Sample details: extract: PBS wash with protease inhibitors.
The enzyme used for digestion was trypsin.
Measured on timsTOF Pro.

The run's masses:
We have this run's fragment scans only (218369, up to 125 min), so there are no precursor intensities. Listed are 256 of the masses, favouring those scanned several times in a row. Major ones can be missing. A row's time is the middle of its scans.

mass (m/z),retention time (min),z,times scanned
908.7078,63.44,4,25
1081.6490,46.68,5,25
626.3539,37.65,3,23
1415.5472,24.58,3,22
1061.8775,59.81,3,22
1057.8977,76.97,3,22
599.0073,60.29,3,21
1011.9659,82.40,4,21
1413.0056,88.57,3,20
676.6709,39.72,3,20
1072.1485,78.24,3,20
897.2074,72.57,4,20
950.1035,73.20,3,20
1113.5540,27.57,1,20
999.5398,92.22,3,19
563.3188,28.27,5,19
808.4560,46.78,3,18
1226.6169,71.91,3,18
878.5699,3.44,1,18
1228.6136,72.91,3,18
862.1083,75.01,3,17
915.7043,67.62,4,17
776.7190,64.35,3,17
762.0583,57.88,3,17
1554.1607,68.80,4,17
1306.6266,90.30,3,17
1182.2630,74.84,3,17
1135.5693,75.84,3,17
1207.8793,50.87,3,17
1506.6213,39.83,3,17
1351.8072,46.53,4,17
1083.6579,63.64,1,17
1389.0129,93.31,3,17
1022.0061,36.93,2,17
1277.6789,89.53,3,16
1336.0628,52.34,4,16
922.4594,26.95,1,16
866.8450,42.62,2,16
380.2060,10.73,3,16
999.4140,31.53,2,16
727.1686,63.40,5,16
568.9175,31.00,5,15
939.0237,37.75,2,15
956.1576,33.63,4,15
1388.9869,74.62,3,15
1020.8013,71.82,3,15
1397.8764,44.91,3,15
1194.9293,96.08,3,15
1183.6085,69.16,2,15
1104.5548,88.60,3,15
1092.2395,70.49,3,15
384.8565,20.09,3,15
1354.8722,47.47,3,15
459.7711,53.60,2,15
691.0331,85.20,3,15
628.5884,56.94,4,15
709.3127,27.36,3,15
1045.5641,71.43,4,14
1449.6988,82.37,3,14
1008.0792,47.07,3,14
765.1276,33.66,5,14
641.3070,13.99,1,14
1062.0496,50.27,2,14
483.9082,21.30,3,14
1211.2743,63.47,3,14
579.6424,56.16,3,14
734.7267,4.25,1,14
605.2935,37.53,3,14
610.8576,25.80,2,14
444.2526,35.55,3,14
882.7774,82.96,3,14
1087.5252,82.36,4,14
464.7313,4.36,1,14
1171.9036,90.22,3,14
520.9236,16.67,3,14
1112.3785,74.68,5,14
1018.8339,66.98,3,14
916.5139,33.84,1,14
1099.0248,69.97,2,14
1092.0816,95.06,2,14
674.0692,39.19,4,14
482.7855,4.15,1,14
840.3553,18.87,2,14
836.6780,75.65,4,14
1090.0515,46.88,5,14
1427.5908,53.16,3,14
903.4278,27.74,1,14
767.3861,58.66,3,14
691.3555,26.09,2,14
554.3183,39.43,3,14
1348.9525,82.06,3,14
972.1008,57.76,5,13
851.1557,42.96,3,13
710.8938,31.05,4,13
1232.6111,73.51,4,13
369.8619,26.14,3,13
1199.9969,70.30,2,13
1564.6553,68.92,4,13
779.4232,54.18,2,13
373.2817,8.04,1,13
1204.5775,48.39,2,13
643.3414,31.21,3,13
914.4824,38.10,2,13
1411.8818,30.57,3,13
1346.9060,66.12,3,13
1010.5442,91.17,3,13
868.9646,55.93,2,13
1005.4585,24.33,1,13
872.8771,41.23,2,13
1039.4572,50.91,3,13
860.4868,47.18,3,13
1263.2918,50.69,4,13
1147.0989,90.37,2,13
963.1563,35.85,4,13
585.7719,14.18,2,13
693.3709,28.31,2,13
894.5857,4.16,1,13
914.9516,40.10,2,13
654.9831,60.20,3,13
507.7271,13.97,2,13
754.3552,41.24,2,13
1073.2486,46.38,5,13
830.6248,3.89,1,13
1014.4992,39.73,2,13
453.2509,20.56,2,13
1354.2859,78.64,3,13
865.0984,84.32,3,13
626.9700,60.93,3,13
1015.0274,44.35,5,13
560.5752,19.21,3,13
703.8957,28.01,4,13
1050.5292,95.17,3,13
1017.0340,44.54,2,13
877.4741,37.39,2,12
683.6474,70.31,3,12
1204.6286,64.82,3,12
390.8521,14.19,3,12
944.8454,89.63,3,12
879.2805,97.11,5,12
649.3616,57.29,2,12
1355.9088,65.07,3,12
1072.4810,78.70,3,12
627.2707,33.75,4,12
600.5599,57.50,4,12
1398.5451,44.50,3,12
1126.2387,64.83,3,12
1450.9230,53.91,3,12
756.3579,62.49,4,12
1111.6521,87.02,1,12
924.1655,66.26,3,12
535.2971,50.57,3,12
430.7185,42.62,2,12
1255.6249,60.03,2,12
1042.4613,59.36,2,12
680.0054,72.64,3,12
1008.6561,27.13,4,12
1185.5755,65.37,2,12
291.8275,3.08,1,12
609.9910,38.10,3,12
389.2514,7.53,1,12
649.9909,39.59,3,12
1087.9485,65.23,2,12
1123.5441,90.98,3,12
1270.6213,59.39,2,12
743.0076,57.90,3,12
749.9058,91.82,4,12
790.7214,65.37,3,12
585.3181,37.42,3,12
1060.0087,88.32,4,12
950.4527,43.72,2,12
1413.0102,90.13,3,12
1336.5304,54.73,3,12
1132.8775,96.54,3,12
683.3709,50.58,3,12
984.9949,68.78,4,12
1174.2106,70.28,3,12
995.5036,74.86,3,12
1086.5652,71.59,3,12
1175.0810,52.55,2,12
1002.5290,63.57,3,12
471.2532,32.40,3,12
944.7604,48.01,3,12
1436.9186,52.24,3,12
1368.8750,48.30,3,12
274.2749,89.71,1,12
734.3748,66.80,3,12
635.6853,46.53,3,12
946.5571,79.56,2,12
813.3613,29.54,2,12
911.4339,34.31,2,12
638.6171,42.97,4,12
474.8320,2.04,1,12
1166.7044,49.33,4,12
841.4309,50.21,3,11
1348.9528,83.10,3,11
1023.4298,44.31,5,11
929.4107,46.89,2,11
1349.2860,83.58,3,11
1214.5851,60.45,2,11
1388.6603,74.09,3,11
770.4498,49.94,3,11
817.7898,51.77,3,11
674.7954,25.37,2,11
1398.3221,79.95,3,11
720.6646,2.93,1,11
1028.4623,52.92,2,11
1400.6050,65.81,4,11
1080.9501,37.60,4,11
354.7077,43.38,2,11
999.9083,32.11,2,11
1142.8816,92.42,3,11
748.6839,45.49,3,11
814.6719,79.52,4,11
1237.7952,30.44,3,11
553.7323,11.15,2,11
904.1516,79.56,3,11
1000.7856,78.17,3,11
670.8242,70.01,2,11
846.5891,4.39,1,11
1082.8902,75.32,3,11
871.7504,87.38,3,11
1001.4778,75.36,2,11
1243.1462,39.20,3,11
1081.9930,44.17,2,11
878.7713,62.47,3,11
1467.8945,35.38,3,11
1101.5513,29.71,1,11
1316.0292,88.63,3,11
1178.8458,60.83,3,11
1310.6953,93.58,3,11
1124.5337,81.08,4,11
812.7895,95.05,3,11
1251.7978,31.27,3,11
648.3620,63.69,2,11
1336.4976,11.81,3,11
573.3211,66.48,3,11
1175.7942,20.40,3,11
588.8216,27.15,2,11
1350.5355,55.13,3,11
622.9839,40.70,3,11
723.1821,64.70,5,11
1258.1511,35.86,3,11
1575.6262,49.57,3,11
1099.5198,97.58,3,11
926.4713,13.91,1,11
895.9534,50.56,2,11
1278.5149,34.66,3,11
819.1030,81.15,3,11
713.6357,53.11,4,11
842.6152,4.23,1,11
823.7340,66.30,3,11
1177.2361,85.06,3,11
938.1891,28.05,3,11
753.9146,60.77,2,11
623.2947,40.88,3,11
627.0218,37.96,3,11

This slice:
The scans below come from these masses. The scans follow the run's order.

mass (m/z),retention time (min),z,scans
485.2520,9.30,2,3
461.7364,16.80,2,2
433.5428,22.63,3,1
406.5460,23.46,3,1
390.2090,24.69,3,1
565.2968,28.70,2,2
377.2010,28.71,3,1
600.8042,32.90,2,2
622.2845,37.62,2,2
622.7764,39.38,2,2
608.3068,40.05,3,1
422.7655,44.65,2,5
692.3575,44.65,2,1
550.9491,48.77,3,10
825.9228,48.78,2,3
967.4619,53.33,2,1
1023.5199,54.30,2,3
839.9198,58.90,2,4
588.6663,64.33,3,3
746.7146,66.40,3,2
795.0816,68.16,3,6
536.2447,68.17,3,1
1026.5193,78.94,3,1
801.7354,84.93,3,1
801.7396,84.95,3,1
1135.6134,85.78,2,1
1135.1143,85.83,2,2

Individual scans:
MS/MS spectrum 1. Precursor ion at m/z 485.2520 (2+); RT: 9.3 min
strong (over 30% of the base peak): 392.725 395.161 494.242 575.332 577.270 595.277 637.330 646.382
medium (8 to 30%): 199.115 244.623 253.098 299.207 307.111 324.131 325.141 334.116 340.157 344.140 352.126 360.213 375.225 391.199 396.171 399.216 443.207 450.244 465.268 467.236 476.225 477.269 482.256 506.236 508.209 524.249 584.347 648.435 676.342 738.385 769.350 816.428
Interpretation: ADHAVTVEK
Conf.: highly likely
Close rivals: none in contention
Fragment assignments: b3+ = 324.131, y3+ = 375.225, b4+ = 395.161, b5-H2O+ = 476.225, b5+ = 494.242, y5+ = 575.332, b6-H2O+ = 577.270, b6+ = 595.277, y6+ = 646.382, b7-H2O+ = 676.342

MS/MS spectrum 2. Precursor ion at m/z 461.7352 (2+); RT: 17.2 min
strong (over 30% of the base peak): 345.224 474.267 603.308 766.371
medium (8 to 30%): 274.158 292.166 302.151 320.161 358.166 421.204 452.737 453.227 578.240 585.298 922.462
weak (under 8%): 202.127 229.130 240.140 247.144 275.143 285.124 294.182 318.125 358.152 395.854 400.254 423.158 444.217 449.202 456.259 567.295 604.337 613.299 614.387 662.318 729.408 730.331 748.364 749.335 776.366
Interpretation: [Formyl]-KYEEVAR
Conf.: more likely than not
Close rivals: K[Formyl]YEEVAR [less likely]
Positional isomers that this scan does not fully resolve.
Fragment assignments, taking the likeliest candidate: y2-NH3+ = 229.130, a2+ = 292.166, b2-H2O+ = 302.151, b2+ = 320.161, y3+ = 345.224, a3+ = 421.204, b3+ = 449.202, y4-H2O+ = 456.259, y4+ = 474.267, b4+ = 578.240, y5-H2O+ = 585.298, y5+ = 603.308, b6-H2O+ = 730.331, y6+ = 766.371, prec+ = 922.462

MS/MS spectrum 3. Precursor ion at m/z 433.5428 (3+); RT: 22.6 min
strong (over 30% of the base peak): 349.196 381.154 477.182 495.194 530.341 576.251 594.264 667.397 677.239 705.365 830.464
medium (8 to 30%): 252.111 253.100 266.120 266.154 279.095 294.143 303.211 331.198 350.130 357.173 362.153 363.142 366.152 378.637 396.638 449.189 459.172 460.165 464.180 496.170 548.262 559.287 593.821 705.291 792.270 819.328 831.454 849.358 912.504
Interpretation: ENHNVENIMAK
Conf.: almost certain
Close rivals: none in contention
Fragment assignments: internal NH = 252.111, y3+ = 349.196, b6++ = 362.153, b3-H2O+ = 363.142, internal NHN = 366.152, b3+ = 381.154, b4-H2O+ = 477.182, b4+ = 495.194, y5-NH3+ = 559.287, b5-H2O+ = 576.251, b5+ = 594.264, b6-H2O+ = 705.291, y6+ = 705.365, b7-H2O+ = 819.328

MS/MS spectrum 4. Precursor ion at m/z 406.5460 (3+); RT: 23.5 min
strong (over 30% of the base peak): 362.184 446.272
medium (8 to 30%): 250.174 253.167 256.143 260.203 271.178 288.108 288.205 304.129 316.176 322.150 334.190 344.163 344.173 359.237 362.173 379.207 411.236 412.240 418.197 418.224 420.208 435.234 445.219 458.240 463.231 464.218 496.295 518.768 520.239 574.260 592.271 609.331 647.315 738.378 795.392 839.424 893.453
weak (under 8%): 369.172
Interpretation: QIHTEYSALR
Conf.: almost certain
Close rivals: none in contention
Fragment assignments: y2-NH3+ = 271.178, y2+ = 288.205, y3+ = 359.237, b3-NH3+ = 362.184, b3+ = 379.207, y7++ = 420.208, y4+ = 446.272, b4-NH3+ = 463.231, b5-NH3+ = 592.271, y5+ = 609.331, y6+ = 738.378, y7+ = 839.424

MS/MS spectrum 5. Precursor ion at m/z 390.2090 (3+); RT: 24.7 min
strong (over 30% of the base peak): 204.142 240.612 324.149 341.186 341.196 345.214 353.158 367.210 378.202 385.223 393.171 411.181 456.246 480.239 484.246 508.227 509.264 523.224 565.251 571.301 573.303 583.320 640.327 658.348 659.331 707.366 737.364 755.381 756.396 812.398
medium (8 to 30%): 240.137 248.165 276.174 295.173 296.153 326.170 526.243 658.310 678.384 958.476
Interpretation: VLGSGPSWHTK
Conf.: almost certain
Close rivals: none in contention
Fragment assignments: y2+ = 248.165, y3-H2O+ = 367.210, y6++ = 378.202, y3+ = 385.223, internal SWH-H2O = 393.171, internal SWH = 411.181, y4+ = 571.301, y5-H2O+ = 640.327, y5+ = 658.348, y6-H2O+ = 737.364, y6+ = 755.381, y7+ = 812.398

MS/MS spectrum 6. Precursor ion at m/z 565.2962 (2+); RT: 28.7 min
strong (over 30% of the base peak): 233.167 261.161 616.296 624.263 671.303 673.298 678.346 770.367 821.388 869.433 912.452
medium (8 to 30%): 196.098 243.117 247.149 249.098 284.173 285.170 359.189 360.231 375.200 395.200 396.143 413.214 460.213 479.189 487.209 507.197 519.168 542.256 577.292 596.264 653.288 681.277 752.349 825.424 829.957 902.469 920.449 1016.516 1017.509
Interpretation: LFVVEEEHK
Conf.: almost certain
Close rivals: none in contention
Fragment assignments: a2+ = 233.167, b2+ = 261.161, y2+ = 284.173, b3+ = 360.231, y3-H2O+ = 395.200, y3+ = 413.214, internal VEEE = 487.209, y4+ = 542.256, y5-H2O+ = 653.288, y5+ = 671.303, y6-H2O+ = 752.349, y6+ = 770.367, y7+ = 869.433, y8+ = 1016.516

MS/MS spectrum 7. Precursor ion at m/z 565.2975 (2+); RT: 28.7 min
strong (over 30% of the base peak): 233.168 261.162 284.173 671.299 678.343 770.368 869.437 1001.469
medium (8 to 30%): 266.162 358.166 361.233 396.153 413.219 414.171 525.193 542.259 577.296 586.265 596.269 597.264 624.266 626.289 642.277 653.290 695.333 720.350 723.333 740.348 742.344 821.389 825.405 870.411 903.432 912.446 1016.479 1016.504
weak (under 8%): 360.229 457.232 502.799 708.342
The same precursor as scan 6 and at about the same time. The peaks in common include that scan's b3+, y2+, y3+, y4+, y5+, y6+, y7+ and y8+.
Interpretation: LFVVEEEHK
Conf.: almost certain
Close rivals: none in contention
Fragment assignments: a2+ = 233.168, b2+ = 261.162, y2-H2O+ = 266.162, y2+ = 284.173, b3+ = 360.229, internal EEH = 396.153, y3+ = 413.219, internal VVEE = 457.232, internal EEEH = 525.193, y4+ = 542.259, y5-H2O+ = 653.290, y5+ = 671.299, y6+ = 770.368, y7+ = 869.437, y8+ = 1016.504

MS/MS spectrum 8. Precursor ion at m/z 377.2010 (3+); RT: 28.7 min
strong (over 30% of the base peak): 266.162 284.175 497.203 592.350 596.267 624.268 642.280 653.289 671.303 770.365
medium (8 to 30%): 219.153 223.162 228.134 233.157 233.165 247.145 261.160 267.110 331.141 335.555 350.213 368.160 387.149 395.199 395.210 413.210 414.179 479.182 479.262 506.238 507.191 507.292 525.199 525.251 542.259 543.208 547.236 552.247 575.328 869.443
The same neutral mass as scan 7, in a different charge state and at about the same time. The peaks in common include scan 7's b2+, y2+, y3+, y4+, y5+, y6+ and y7+.
Interpretation: LFVVEEEHK
Conf.: almost certain
Close rivals: none in contention
Fragment assignments: a2+ = 233.165, internal FV = 247.145, b2+ = 261.160, y2-H2O+ = 266.162, internal EH = 267.110, y2+ = 284.175, y3-H2O+ = 395.199, y3+ = 413.210, internal EEEH = 525.199, y4+ = 542.259, y5-H2O+ = 653.289, y5+ = 671.303, y6+ = 770.365, y7+ = 869.443

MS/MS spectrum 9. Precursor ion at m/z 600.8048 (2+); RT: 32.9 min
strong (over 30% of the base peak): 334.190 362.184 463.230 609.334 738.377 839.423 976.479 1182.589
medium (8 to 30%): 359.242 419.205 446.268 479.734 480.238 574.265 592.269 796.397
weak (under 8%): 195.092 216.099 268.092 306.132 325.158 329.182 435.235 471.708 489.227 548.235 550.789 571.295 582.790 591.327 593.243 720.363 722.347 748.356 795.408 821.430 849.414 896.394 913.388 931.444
Compared with scan 4, this peptide measures about 17.02 Da lighter. Shared peaks include scan 4's y3+, y4+, y5+, y6+ and y7+. Moved by the same mass: scan 4's b3+ to 362.184.
Interpretation: [Gln->pyro-Glu]-QIHTEYSALR
Conf.: almost certain
Close rivals: none in contention
Fragment assignments: a3+ = 334.190, y3+ = 359.242, b3+ = 362.184, a4+ = 435.235, y4+ = 446.268, b4+ = 463.230, y8-H2O++ = 479.734, y8-NH3++ = 480.238, b5-H2O+ = 574.265, y5-H2O+ = 591.327, b5+ = 592.269, y5+ = 609.334, y6-H2O+ = 720.363, y6+ = 738.377, y7-H2O+ = 821.430, y7+ = 839.423, b8-NH3+ = 896.394, b8+ = 913.388, y8+ = 976.479

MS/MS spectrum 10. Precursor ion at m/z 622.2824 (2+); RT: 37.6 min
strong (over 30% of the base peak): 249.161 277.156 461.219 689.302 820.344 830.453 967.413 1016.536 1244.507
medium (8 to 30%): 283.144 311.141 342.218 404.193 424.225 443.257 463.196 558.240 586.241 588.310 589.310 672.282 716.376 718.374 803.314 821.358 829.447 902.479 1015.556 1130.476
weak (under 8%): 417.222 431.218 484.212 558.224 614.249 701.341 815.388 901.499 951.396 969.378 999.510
Interpretation: LYFMNNGPC[Carbamidomethyl]K
Conf.: almost certain
Close rivals: none in contention
Fragment assignments: a2+ = 249.161, b2+ = 277.156, internal YF-CO = 283.144, internal YF = 311.141, y3+ = 404.193, b3+ = 424.225, y4+ = 461.219, y8++ = 484.212, y5-NH3+ = 558.240, y6-NH3+ = 672.282, y6+ = 689.302, y7-NH3+ = 803.314, y7+ = 820.344, y8+ = 967.413, y9+ = 1130.476

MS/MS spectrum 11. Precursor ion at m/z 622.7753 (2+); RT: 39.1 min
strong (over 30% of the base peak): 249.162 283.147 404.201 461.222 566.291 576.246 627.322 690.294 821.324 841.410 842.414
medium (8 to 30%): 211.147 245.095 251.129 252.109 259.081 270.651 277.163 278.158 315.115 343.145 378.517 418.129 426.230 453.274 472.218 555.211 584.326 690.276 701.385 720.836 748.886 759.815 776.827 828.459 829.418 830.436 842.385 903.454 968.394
Against scan 10, the neutral mass is about 0.99 Da heavier. Shared peaks include that scan's y3+ and y4+. Moved by the same mass: scan 10's y6+ to 690.294, y7+ to 821.324, y8+ to 968.394.
Interpretation: LYFMNN[Deamidated]GPC[Carbamidomethyl]K
Conf.: almost certain
Close rivals: none in contention
Fragment assignments: a2+ = 249.162, internal GPC[Carbamidomethyl] = 315.115, y3+ = 404.201, y4+ = 461.222, y5+ = 576.246, y6+ = 690.294, y7+ = 821.324, y8+ = 968.394

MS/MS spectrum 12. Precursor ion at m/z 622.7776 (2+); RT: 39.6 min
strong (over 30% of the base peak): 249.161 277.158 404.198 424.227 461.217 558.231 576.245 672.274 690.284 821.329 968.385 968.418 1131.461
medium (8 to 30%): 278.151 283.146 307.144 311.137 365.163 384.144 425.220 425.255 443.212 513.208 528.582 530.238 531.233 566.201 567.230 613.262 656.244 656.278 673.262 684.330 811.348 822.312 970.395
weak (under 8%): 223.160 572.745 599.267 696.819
Same precursor as scan 11. Shared peaks include scan 11's y3+, y4+, y5+, y6+, y7+ and y8+.
Interpretation: LYFMNN[Deamidated]GPC[Carbamidomethyl]K
Conf.: almost certain
Close rivals: none in contention
Fragment assignments: a2+ = 249.161, b2+ = 277.158, internal YF-CO = 283.146, y2+ = 307.144, internal YF = 311.137, y3+ = 404.198, b3+ = 424.227, y4+ = 461.217, y5+ = 576.245, y6-NH3+ = 673.262, y6+ = 690.284, y7+ = 821.329, y8+ = 968.385, y9+ = 1131.461

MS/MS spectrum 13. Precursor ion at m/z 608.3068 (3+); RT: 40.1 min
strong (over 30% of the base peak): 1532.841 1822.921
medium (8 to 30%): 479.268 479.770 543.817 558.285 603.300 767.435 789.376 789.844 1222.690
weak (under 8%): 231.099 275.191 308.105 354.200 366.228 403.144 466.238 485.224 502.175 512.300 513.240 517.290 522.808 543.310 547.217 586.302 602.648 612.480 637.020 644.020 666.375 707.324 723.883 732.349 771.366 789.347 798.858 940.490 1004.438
Interpretation: C[Pyro-carbamidomethyl]FPNVHKPRPFGEVR
Conf.: about even
Close rivals: none in contention
Fragment assignments: y8++ = 479.268, y8++ iso1 = 479.770, b4+ = 502.175, y9++ = 543.310, y8-NH3+ = 940.490, y10+ = 1222.690, y13+ = 1532.841, prec+ = 1822.921

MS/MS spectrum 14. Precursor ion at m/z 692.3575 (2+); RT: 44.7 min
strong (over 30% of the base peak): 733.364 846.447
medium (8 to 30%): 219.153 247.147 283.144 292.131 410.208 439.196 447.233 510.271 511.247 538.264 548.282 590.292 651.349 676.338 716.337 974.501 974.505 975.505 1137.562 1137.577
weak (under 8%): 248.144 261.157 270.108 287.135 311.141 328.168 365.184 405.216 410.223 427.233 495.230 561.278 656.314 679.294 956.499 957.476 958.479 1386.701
Interpretation: VFYQIGQTWNK
Conf.: almost certain
Close rivals: none in contention
Fragment assignments: a2+ = 219.153, b2+ = 247.147, y2+ = 261.157, internal FY-CO = 283.144, internal GQT = 287.135, internal YQ = 292.131, internal FY = 311.141, internal YQI = 405.216, b3+ = 410.208, internal FYQ = 439.196, y3+ = 447.233, a4+ = 510.271, b4+ = 538.264, y4+ = 548.282, b5+ = 651.349, y5+ = 676.338, y6-NH3+ = 716.337, y6+ = 733.364, y7+ = 846.447, y8-H2O+ = 956.499, y8-NH3+ = 957.476, y8-NH3+ iso1 = 958.479, y8+ = 974.505, y9+ = 1137.562

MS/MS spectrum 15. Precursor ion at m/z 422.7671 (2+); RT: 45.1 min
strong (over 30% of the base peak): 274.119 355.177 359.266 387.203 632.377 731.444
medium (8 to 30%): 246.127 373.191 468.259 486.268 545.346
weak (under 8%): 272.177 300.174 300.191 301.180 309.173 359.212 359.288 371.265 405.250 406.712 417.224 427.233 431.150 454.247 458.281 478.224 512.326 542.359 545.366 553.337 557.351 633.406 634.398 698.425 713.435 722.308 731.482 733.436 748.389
Interpretation: IVSWLVK
Conf.: more likely than not
Close rivals: none in contention
Fragment assignments: internal SW = 274.119, b3+ = 300.191, y3+ = 359.266, internal SWL = 387.203, b4-H2O+ = 468.259, b4+ = 486.268, y4+ = 545.346, y5+ = 632.377, b6+ = 698.425, y6-H2O+ = 713.435, y6+ = 731.444

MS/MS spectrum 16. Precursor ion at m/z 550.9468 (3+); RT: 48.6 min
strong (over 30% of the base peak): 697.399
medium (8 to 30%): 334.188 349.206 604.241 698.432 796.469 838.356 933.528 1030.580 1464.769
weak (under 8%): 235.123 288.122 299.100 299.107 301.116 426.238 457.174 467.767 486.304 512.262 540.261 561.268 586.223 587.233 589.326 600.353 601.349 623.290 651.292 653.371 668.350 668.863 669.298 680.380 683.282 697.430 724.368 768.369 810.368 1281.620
Interpretation: WEGTFPHVPNITPR
Conf.: almost certain
Close rivals: none in contention
Fragment assignments: internal PHV = 334.188, y6++ = 349.206, internal PNIT = 426.238, y4+ = 486.304, y10++ = 589.326, y5+ = 600.353, y12++ = 668.350, y6-NH3+ = 680.380, y6+ = 697.399, y13-NH3++ = 724.368, y7+ = 796.469, y8+ = 933.528, y9+ = 1030.580, y13+ = 1464.769

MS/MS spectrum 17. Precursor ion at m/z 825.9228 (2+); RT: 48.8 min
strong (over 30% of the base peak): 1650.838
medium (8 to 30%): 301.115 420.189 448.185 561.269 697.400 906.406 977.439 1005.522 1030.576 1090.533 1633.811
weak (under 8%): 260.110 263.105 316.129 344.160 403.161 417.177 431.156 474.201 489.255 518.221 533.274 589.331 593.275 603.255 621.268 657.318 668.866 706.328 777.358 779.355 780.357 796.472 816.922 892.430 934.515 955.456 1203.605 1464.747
The same neutral mass as scan 16, at another charge and at about the same time. Shared peaks include scan 16's y6+, y7+, y9+, y10++ and y13+.
Interpretation: WEGTFPHVPNITPR
Conf.: highly likely
Close rivals: none in contention
Fragment assignments: b2+ = 316.129, b4+ = 474.201, y10++ = 589.331, a5+ = 593.275, b5-H2O+ = 603.255, b5+ = 621.268, y6+ = 697.400, y7+ = 796.472, prec-H2O++ = 816.922, y9+ = 1030.576, y13+ = 1464.747, prec+ = 1650.838

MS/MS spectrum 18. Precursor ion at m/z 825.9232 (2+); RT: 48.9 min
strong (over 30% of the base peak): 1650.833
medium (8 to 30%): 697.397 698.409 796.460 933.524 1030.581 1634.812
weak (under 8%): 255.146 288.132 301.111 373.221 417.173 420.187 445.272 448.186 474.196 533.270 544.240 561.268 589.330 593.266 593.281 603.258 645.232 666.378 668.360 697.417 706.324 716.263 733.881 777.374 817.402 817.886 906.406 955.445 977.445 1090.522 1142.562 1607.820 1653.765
The same precursor as scan 17 and at about the same time. The peaks in common include scan 17's b4+, y6+, y7+, y9+ and y10++.
Interpretation: WEGTFPHVPNITPR
Conf.: almost certain
Close rivals: none in contention
Fragment assignments: y2-NH3+ = 255.146, a2+ = 288.132, y3+ = 373.221, b4+ = 474.196, y10++ = 589.330, b5-H2O+ = 603.258, y12++ = 668.360, y6+ = 697.397, y7+ = 796.460, prec-NH3++ = 817.402, y8+ = 933.524, y9+ = 1030.581, prec+ = 1650.833

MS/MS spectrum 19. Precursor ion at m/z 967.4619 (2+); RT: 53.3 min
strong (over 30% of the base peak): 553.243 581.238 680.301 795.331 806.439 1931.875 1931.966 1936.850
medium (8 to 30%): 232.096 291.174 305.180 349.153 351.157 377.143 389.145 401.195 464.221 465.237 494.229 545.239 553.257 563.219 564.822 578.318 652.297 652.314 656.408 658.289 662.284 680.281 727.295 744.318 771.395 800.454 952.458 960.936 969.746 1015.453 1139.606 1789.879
Interpretation: SGSYWVDPNQGSPLDAIK
Conf.: highly likely
Close rivals: none in contention
Fragment assignments: b3+ = 232.096, b4-H2O+ = 377.143, a5+ = 553.243, b5-H2O+ = 563.219, b5+ = 581.238, a6+ = 652.314, y6+ = 656.408, b6+ = 680.301, b7+ = 795.331, y8+ = 800.454, y11+ = 1139.606, y16+ = 1789.879

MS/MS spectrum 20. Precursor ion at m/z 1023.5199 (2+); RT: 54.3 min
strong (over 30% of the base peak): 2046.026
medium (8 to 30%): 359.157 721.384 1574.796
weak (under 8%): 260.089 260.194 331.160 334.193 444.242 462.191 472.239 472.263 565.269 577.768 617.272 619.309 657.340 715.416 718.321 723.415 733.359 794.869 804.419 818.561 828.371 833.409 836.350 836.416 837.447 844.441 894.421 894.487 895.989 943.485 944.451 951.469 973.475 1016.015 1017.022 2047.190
Interpretation: GSDVIFNVQLHDPSNYLK
Conf.: almost certain
Close rivals: none in contention
Fragment assignments: b3+ = 260.089, y2+ = 260.194, a4+ = 331.160, b4+ = 359.157, a5+ = 444.242, b5+ = 472.239, b6+ = 619.309, y11++ = 657.340, y6+ = 721.384, b7+ = 733.359, y7+ = 836.416, y14++ = 844.441, y8+ = 973.475, y13+ = 1574.796, prec+ = 2046.026

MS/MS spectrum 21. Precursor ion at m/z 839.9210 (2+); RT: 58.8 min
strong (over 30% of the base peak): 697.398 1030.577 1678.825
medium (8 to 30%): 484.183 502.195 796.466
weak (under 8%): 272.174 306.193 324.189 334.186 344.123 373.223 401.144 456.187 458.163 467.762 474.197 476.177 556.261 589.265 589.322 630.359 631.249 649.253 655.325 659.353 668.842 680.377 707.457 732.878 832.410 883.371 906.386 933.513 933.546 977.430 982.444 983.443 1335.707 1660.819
Relative to scan 18, the neutral mass is about 28.00 Da heavier. Recurring here: that scan's y3+, y6+, y7+, y8+, y9+ and y10++. Shifted by that mass: scan 18's b4+ to 502.195.
Interpretation: [Formyl]-WEGTFPHVPNITPR
Conf.: highly likely
Close rivals: none in contention
Fragment assignments: y2+ = 272.174, internal PHV = 334.186, b2+ = 344.123, y3+ = 373.223, b3+ = 401.144, a4+ = 474.197, b4-H2O+ = 484.183, b4+ = 502.195, y10++ = 589.322, b5-H2O+ = 631.249, b5+ = 649.253, y12-H2O++ = 659.353, y6-NH3+ = 680.377, y6+ = 697.398, y13++ = 732.878, y7+ = 796.466, b7+ = 883.371, y8+ = 933.513, b8+ = 982.444, b8+ iso1 = 983.443, y9+ = 1030.577, y12+ = 1335.707, prec+ = 1678.825

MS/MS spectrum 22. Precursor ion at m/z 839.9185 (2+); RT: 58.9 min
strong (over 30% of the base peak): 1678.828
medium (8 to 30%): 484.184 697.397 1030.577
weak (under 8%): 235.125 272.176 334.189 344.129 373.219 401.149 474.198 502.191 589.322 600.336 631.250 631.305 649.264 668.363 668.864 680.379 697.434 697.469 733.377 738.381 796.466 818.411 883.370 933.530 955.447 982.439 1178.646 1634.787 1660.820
The same precursor as scan 21 and at about the same time. Recurring here: that scan's b8+, y2+, y3+, y6+, y7+, y8+, y9+ and y10++.
Interpretation: [Formyl]-WEGTFPHVPNITPR
Conf.: highly likely
Close rivals: none in contention
Fragment assignments: y2+ = 272.176, internal PHV = 334.189, b2+ = 344.129, y3+ = 373.219, b3+ = 401.149, a4+ = 474.198, b4-H2O+ = 484.184, b4+ = 502.191, y10++ = 589.322, y5+ = 600.336, b5-H2O+ = 631.250, b5+ = 649.264, y12++ = 668.363, y12++ iso1 = 668.864, y6-NH3+ = 680.379, y6+ = 697.397, y7+ = 796.466, b7+ = 883.370, y8+ = 933.530, b8+ = 982.439, y9+ = 1030.577, prec+ = 1678.828

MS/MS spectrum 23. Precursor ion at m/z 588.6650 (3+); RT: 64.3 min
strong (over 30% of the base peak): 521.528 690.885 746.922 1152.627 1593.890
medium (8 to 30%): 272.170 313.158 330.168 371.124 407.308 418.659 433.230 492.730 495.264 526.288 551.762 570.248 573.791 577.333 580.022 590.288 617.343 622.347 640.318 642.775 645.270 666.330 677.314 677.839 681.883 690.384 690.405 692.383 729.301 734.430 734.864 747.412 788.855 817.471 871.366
Interpretation: not identified

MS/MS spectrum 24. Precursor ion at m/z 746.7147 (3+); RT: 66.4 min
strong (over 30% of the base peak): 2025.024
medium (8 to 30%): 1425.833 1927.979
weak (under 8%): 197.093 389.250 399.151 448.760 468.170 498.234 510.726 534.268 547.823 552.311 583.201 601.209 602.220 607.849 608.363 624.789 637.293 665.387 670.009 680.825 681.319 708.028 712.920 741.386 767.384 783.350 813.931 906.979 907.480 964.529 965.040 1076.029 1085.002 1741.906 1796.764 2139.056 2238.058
Interpretation: VNPDADSDPLHADLLLYITR
Conf.: almost certain
Close rivals: none in contention
Fragment assignments: b2-NH3+ = 197.093, y3+ = 389.250, internal PDAD = 399.151, internal PLHAD = 534.268, y4+ = 552.311, internal PDADSD = 601.209, y10++ = 607.849, y5+ = 665.387, y12++ = 712.920, y14++ = 813.931, y16++ = 906.979, y15+ = 1741.906, y17+ = 1927.979, y18+ = 2025.024, y19+ = 2139.056

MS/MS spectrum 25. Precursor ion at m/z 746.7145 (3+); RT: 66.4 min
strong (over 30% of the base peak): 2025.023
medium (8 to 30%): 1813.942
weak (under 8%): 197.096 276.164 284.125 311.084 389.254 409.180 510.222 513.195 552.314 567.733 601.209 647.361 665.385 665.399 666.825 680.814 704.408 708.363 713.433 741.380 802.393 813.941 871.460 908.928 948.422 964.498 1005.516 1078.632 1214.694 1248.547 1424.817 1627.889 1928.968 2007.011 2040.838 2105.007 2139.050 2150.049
Same precursor as scan 24 and at about the same time. The peaks in common include that scan's y3+, y4+, y5+, y14++, y18+ and y19+.
Interpretation: VNPDADSDPLHADLLLYITR
Conf.: almost certain
Close rivals: none in contention
Fragment assignments: b2-NH3+ = 197.096, y2+ = 276.164, internal PDA = 284.125, y3+ = 389.254, y4+ = 552.314, internal PDADSD = 601.209, y5+ = 665.399, y12-NH3++ = 704.408, y14++ = 813.941, y15++ = 871.460, y17++ = 964.498, y10+ = 1214.694, y12+ = 1424.817, y18-H2O+ = 2007.011, y18+ = 2025.023, y19+ = 2139.050

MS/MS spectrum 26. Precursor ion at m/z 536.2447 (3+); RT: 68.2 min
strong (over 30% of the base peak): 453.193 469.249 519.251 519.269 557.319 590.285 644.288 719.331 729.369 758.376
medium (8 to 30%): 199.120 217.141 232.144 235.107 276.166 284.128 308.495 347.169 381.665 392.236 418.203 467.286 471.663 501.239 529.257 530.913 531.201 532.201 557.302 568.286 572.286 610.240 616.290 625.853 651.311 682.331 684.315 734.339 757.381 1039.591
Interpretation: DFMHLIMEATADGR
Conf.: almost certain
Close rivals: none in contention
Fragment assignments: y2+ = 232.144, a2+ = 235.107, y3+ = 347.169, y4+ = 418.203, y5-H2O+ = 501.239, y5+ = 519.251, internal FMHL = 529.257, b4+ = 531.201, y6-H2O+ = 572.286, y6+ = 590.285, a5+ = 616.290, b5+ = 644.288, y7+ = 719.331, a6+ = 729.369, b6+ = 757.381

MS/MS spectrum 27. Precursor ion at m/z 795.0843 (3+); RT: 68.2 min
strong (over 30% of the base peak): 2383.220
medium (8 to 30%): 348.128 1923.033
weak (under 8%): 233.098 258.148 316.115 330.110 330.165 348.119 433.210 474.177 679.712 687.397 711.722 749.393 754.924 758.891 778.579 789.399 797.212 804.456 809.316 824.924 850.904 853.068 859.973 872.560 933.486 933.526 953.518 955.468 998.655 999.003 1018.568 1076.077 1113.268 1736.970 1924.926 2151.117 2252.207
Interpretation: no reliable match

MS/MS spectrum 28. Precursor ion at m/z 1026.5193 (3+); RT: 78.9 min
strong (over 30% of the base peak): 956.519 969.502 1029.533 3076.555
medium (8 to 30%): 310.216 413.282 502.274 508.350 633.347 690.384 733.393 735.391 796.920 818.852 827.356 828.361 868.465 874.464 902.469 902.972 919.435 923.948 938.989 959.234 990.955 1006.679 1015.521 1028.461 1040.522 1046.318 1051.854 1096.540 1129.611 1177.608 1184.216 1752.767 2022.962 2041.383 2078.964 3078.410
Interpretation: VLLSIC[Carbamidomethyl]SLLC[Carbamidomethyl]DPNPDDPLVPDIAHIYK
Conf.: highly likely
Close rivals: none in contention
Fragment assignments: b4+ = 413.282, b5-H2O+ = 508.350, y14++ = 796.920, y16++ = 902.469, y16++ iso1 = 902.972, y8+ = 956.519, y19++ = 1096.540, y18+ = 2078.964

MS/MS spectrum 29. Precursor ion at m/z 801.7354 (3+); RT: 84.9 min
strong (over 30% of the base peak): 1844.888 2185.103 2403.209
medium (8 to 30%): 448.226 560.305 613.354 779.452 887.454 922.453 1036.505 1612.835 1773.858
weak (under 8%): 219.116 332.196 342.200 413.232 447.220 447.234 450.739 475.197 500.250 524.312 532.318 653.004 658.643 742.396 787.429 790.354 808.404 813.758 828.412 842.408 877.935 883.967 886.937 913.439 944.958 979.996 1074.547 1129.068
Interpretation: FALDIAC[Carbamidomethyl]GMAFLHTLEPMIPR
Conf.: highly likely
Close rivals: none in contention
Fragment assignments: b2+ = 219.116, b3+ = 332.196, internal LDI = 342.200, b4+ = 447.220, a5+ = 532.318, b5+ = 560.305, y5+ = 613.354, y6+ = 742.396, y15-H2O++ = 877.935, y15++ = 886.937, y16-H2O++ = 913.439, y16++ = 922.453, y18++ = 1036.505, y14+ = 1612.835, y19+ = 2185.103, prec+ = 2403.209

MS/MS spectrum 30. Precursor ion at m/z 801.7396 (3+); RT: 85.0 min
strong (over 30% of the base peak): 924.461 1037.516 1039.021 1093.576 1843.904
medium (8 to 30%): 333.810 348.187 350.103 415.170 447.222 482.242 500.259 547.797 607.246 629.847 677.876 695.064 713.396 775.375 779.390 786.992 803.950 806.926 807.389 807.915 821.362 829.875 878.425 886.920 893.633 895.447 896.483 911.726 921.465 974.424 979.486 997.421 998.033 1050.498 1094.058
Interpretation: FALDIAC[Carbamidomethyl]GMAFLHTLEPMIPR
Conf.: highly likely
Close rivals: none in contention
Fragment assignments: b4+ = 447.222, y14++ = 806.926, y15-NH3++ = 878.425, y15++ = 886.920, y9+ = 1093.576, y16+ = 1843.904

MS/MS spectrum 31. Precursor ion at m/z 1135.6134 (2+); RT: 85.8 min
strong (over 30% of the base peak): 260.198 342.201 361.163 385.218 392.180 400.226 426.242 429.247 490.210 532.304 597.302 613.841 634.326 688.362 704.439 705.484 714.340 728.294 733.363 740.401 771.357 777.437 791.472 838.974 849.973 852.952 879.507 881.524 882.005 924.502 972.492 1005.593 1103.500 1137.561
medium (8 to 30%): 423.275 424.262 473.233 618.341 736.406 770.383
Interpretation: FSWSPYGVLLNTISPAIYLK picked at isotope +1
Conf.: about even
Close rivals: FSWSPYGVLLN[Deamidated]TISPAIYLK [less likely]
The 1 Da shift has two readings: isotope or deamidation.
Fragment assignments, taking the likeliest candidate: y2+ = 260.198, b4-H2O+ = 490.210, y6+ = 704.439, y7+ = 791.472, y16++ = 881.524, y9+ = 1005.593

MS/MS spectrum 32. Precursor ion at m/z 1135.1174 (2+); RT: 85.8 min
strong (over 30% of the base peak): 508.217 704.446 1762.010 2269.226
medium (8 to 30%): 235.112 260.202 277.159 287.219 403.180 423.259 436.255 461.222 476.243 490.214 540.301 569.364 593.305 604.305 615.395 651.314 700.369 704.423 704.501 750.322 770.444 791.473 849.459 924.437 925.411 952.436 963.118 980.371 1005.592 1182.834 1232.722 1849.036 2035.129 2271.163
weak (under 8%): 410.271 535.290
Interpretation: FSWSPYGVLLNTISPAIYLK
Conf.: almost certain
Close rivals: none in contention
Fragment assignments: b2+ = 235.112, y2+ = 260.202, b3-H2O+ = 403.180, y3+ = 423.259, b4-H2O+ = 490.214, b4+ = 508.217, y6+ = 704.423, b6-H2O+ = 750.322, y7+ = 791.473, b8+ = 924.437, y9+ = 1005.592, y11+ = 1232.722, y16+ = 1762.010, y17+ = 1849.036, y18+ = 2035.129, prec+ = 2269.226

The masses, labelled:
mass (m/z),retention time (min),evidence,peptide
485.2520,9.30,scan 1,ADHAVTVEK
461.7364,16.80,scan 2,[Formyl]-KYEEVAR (site uncertain)
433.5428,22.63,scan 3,ENHNVENIMAK
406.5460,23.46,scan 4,QIHTEYSALR
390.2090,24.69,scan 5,VLGSGPSWHTK
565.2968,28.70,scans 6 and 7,LFVVEEEHK
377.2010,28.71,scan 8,LFVVEEEHK
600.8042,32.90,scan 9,[Gln->pyro-Glu]-QIHTEYSALR
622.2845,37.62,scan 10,LYFMNNGPC[Carbamidomethyl]K
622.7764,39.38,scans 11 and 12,LYFMNN[Deamidated]GPC[Carbamidomethyl]K
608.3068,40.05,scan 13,C[Pyro-carbamidomethyl]FPNVHKPRPFGEVR (only a guess)
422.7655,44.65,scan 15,IVSWLVK (uncertain)
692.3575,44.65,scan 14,VFYQIGQTWNK
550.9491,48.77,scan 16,WEGTFPHVPNITPR
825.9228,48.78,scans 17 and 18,WEGTFPHVPNITPR
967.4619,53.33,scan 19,SGSYWVDPNQGSPLDAIK
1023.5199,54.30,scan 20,GSDVIFNVQLHDPSNYLK
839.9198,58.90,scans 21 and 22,[Formyl]-WEGTFPHVPNITPR
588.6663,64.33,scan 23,not assigned
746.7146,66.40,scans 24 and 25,VNPDADSDPLHADLLLYITR
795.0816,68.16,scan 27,not assigned
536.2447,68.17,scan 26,DFMHLIMEATADGR
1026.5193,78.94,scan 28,VLLSIC[Carbamidomethyl]SLLC[Carbamidomethyl]DPNPDDPLVPDIAHIYK
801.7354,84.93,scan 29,FALDIAC[Carbamidomethyl]GMAFLHTLEPMIPR
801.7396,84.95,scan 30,FALDIAC[Carbamidomethyl]GMAFLHTLEPMIPR
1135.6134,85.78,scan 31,FSWSPYGVLLNTISPAIYLK picked at isotope +1 (only a guess)
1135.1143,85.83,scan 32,FSWSPYGVLLNTISPAIYLK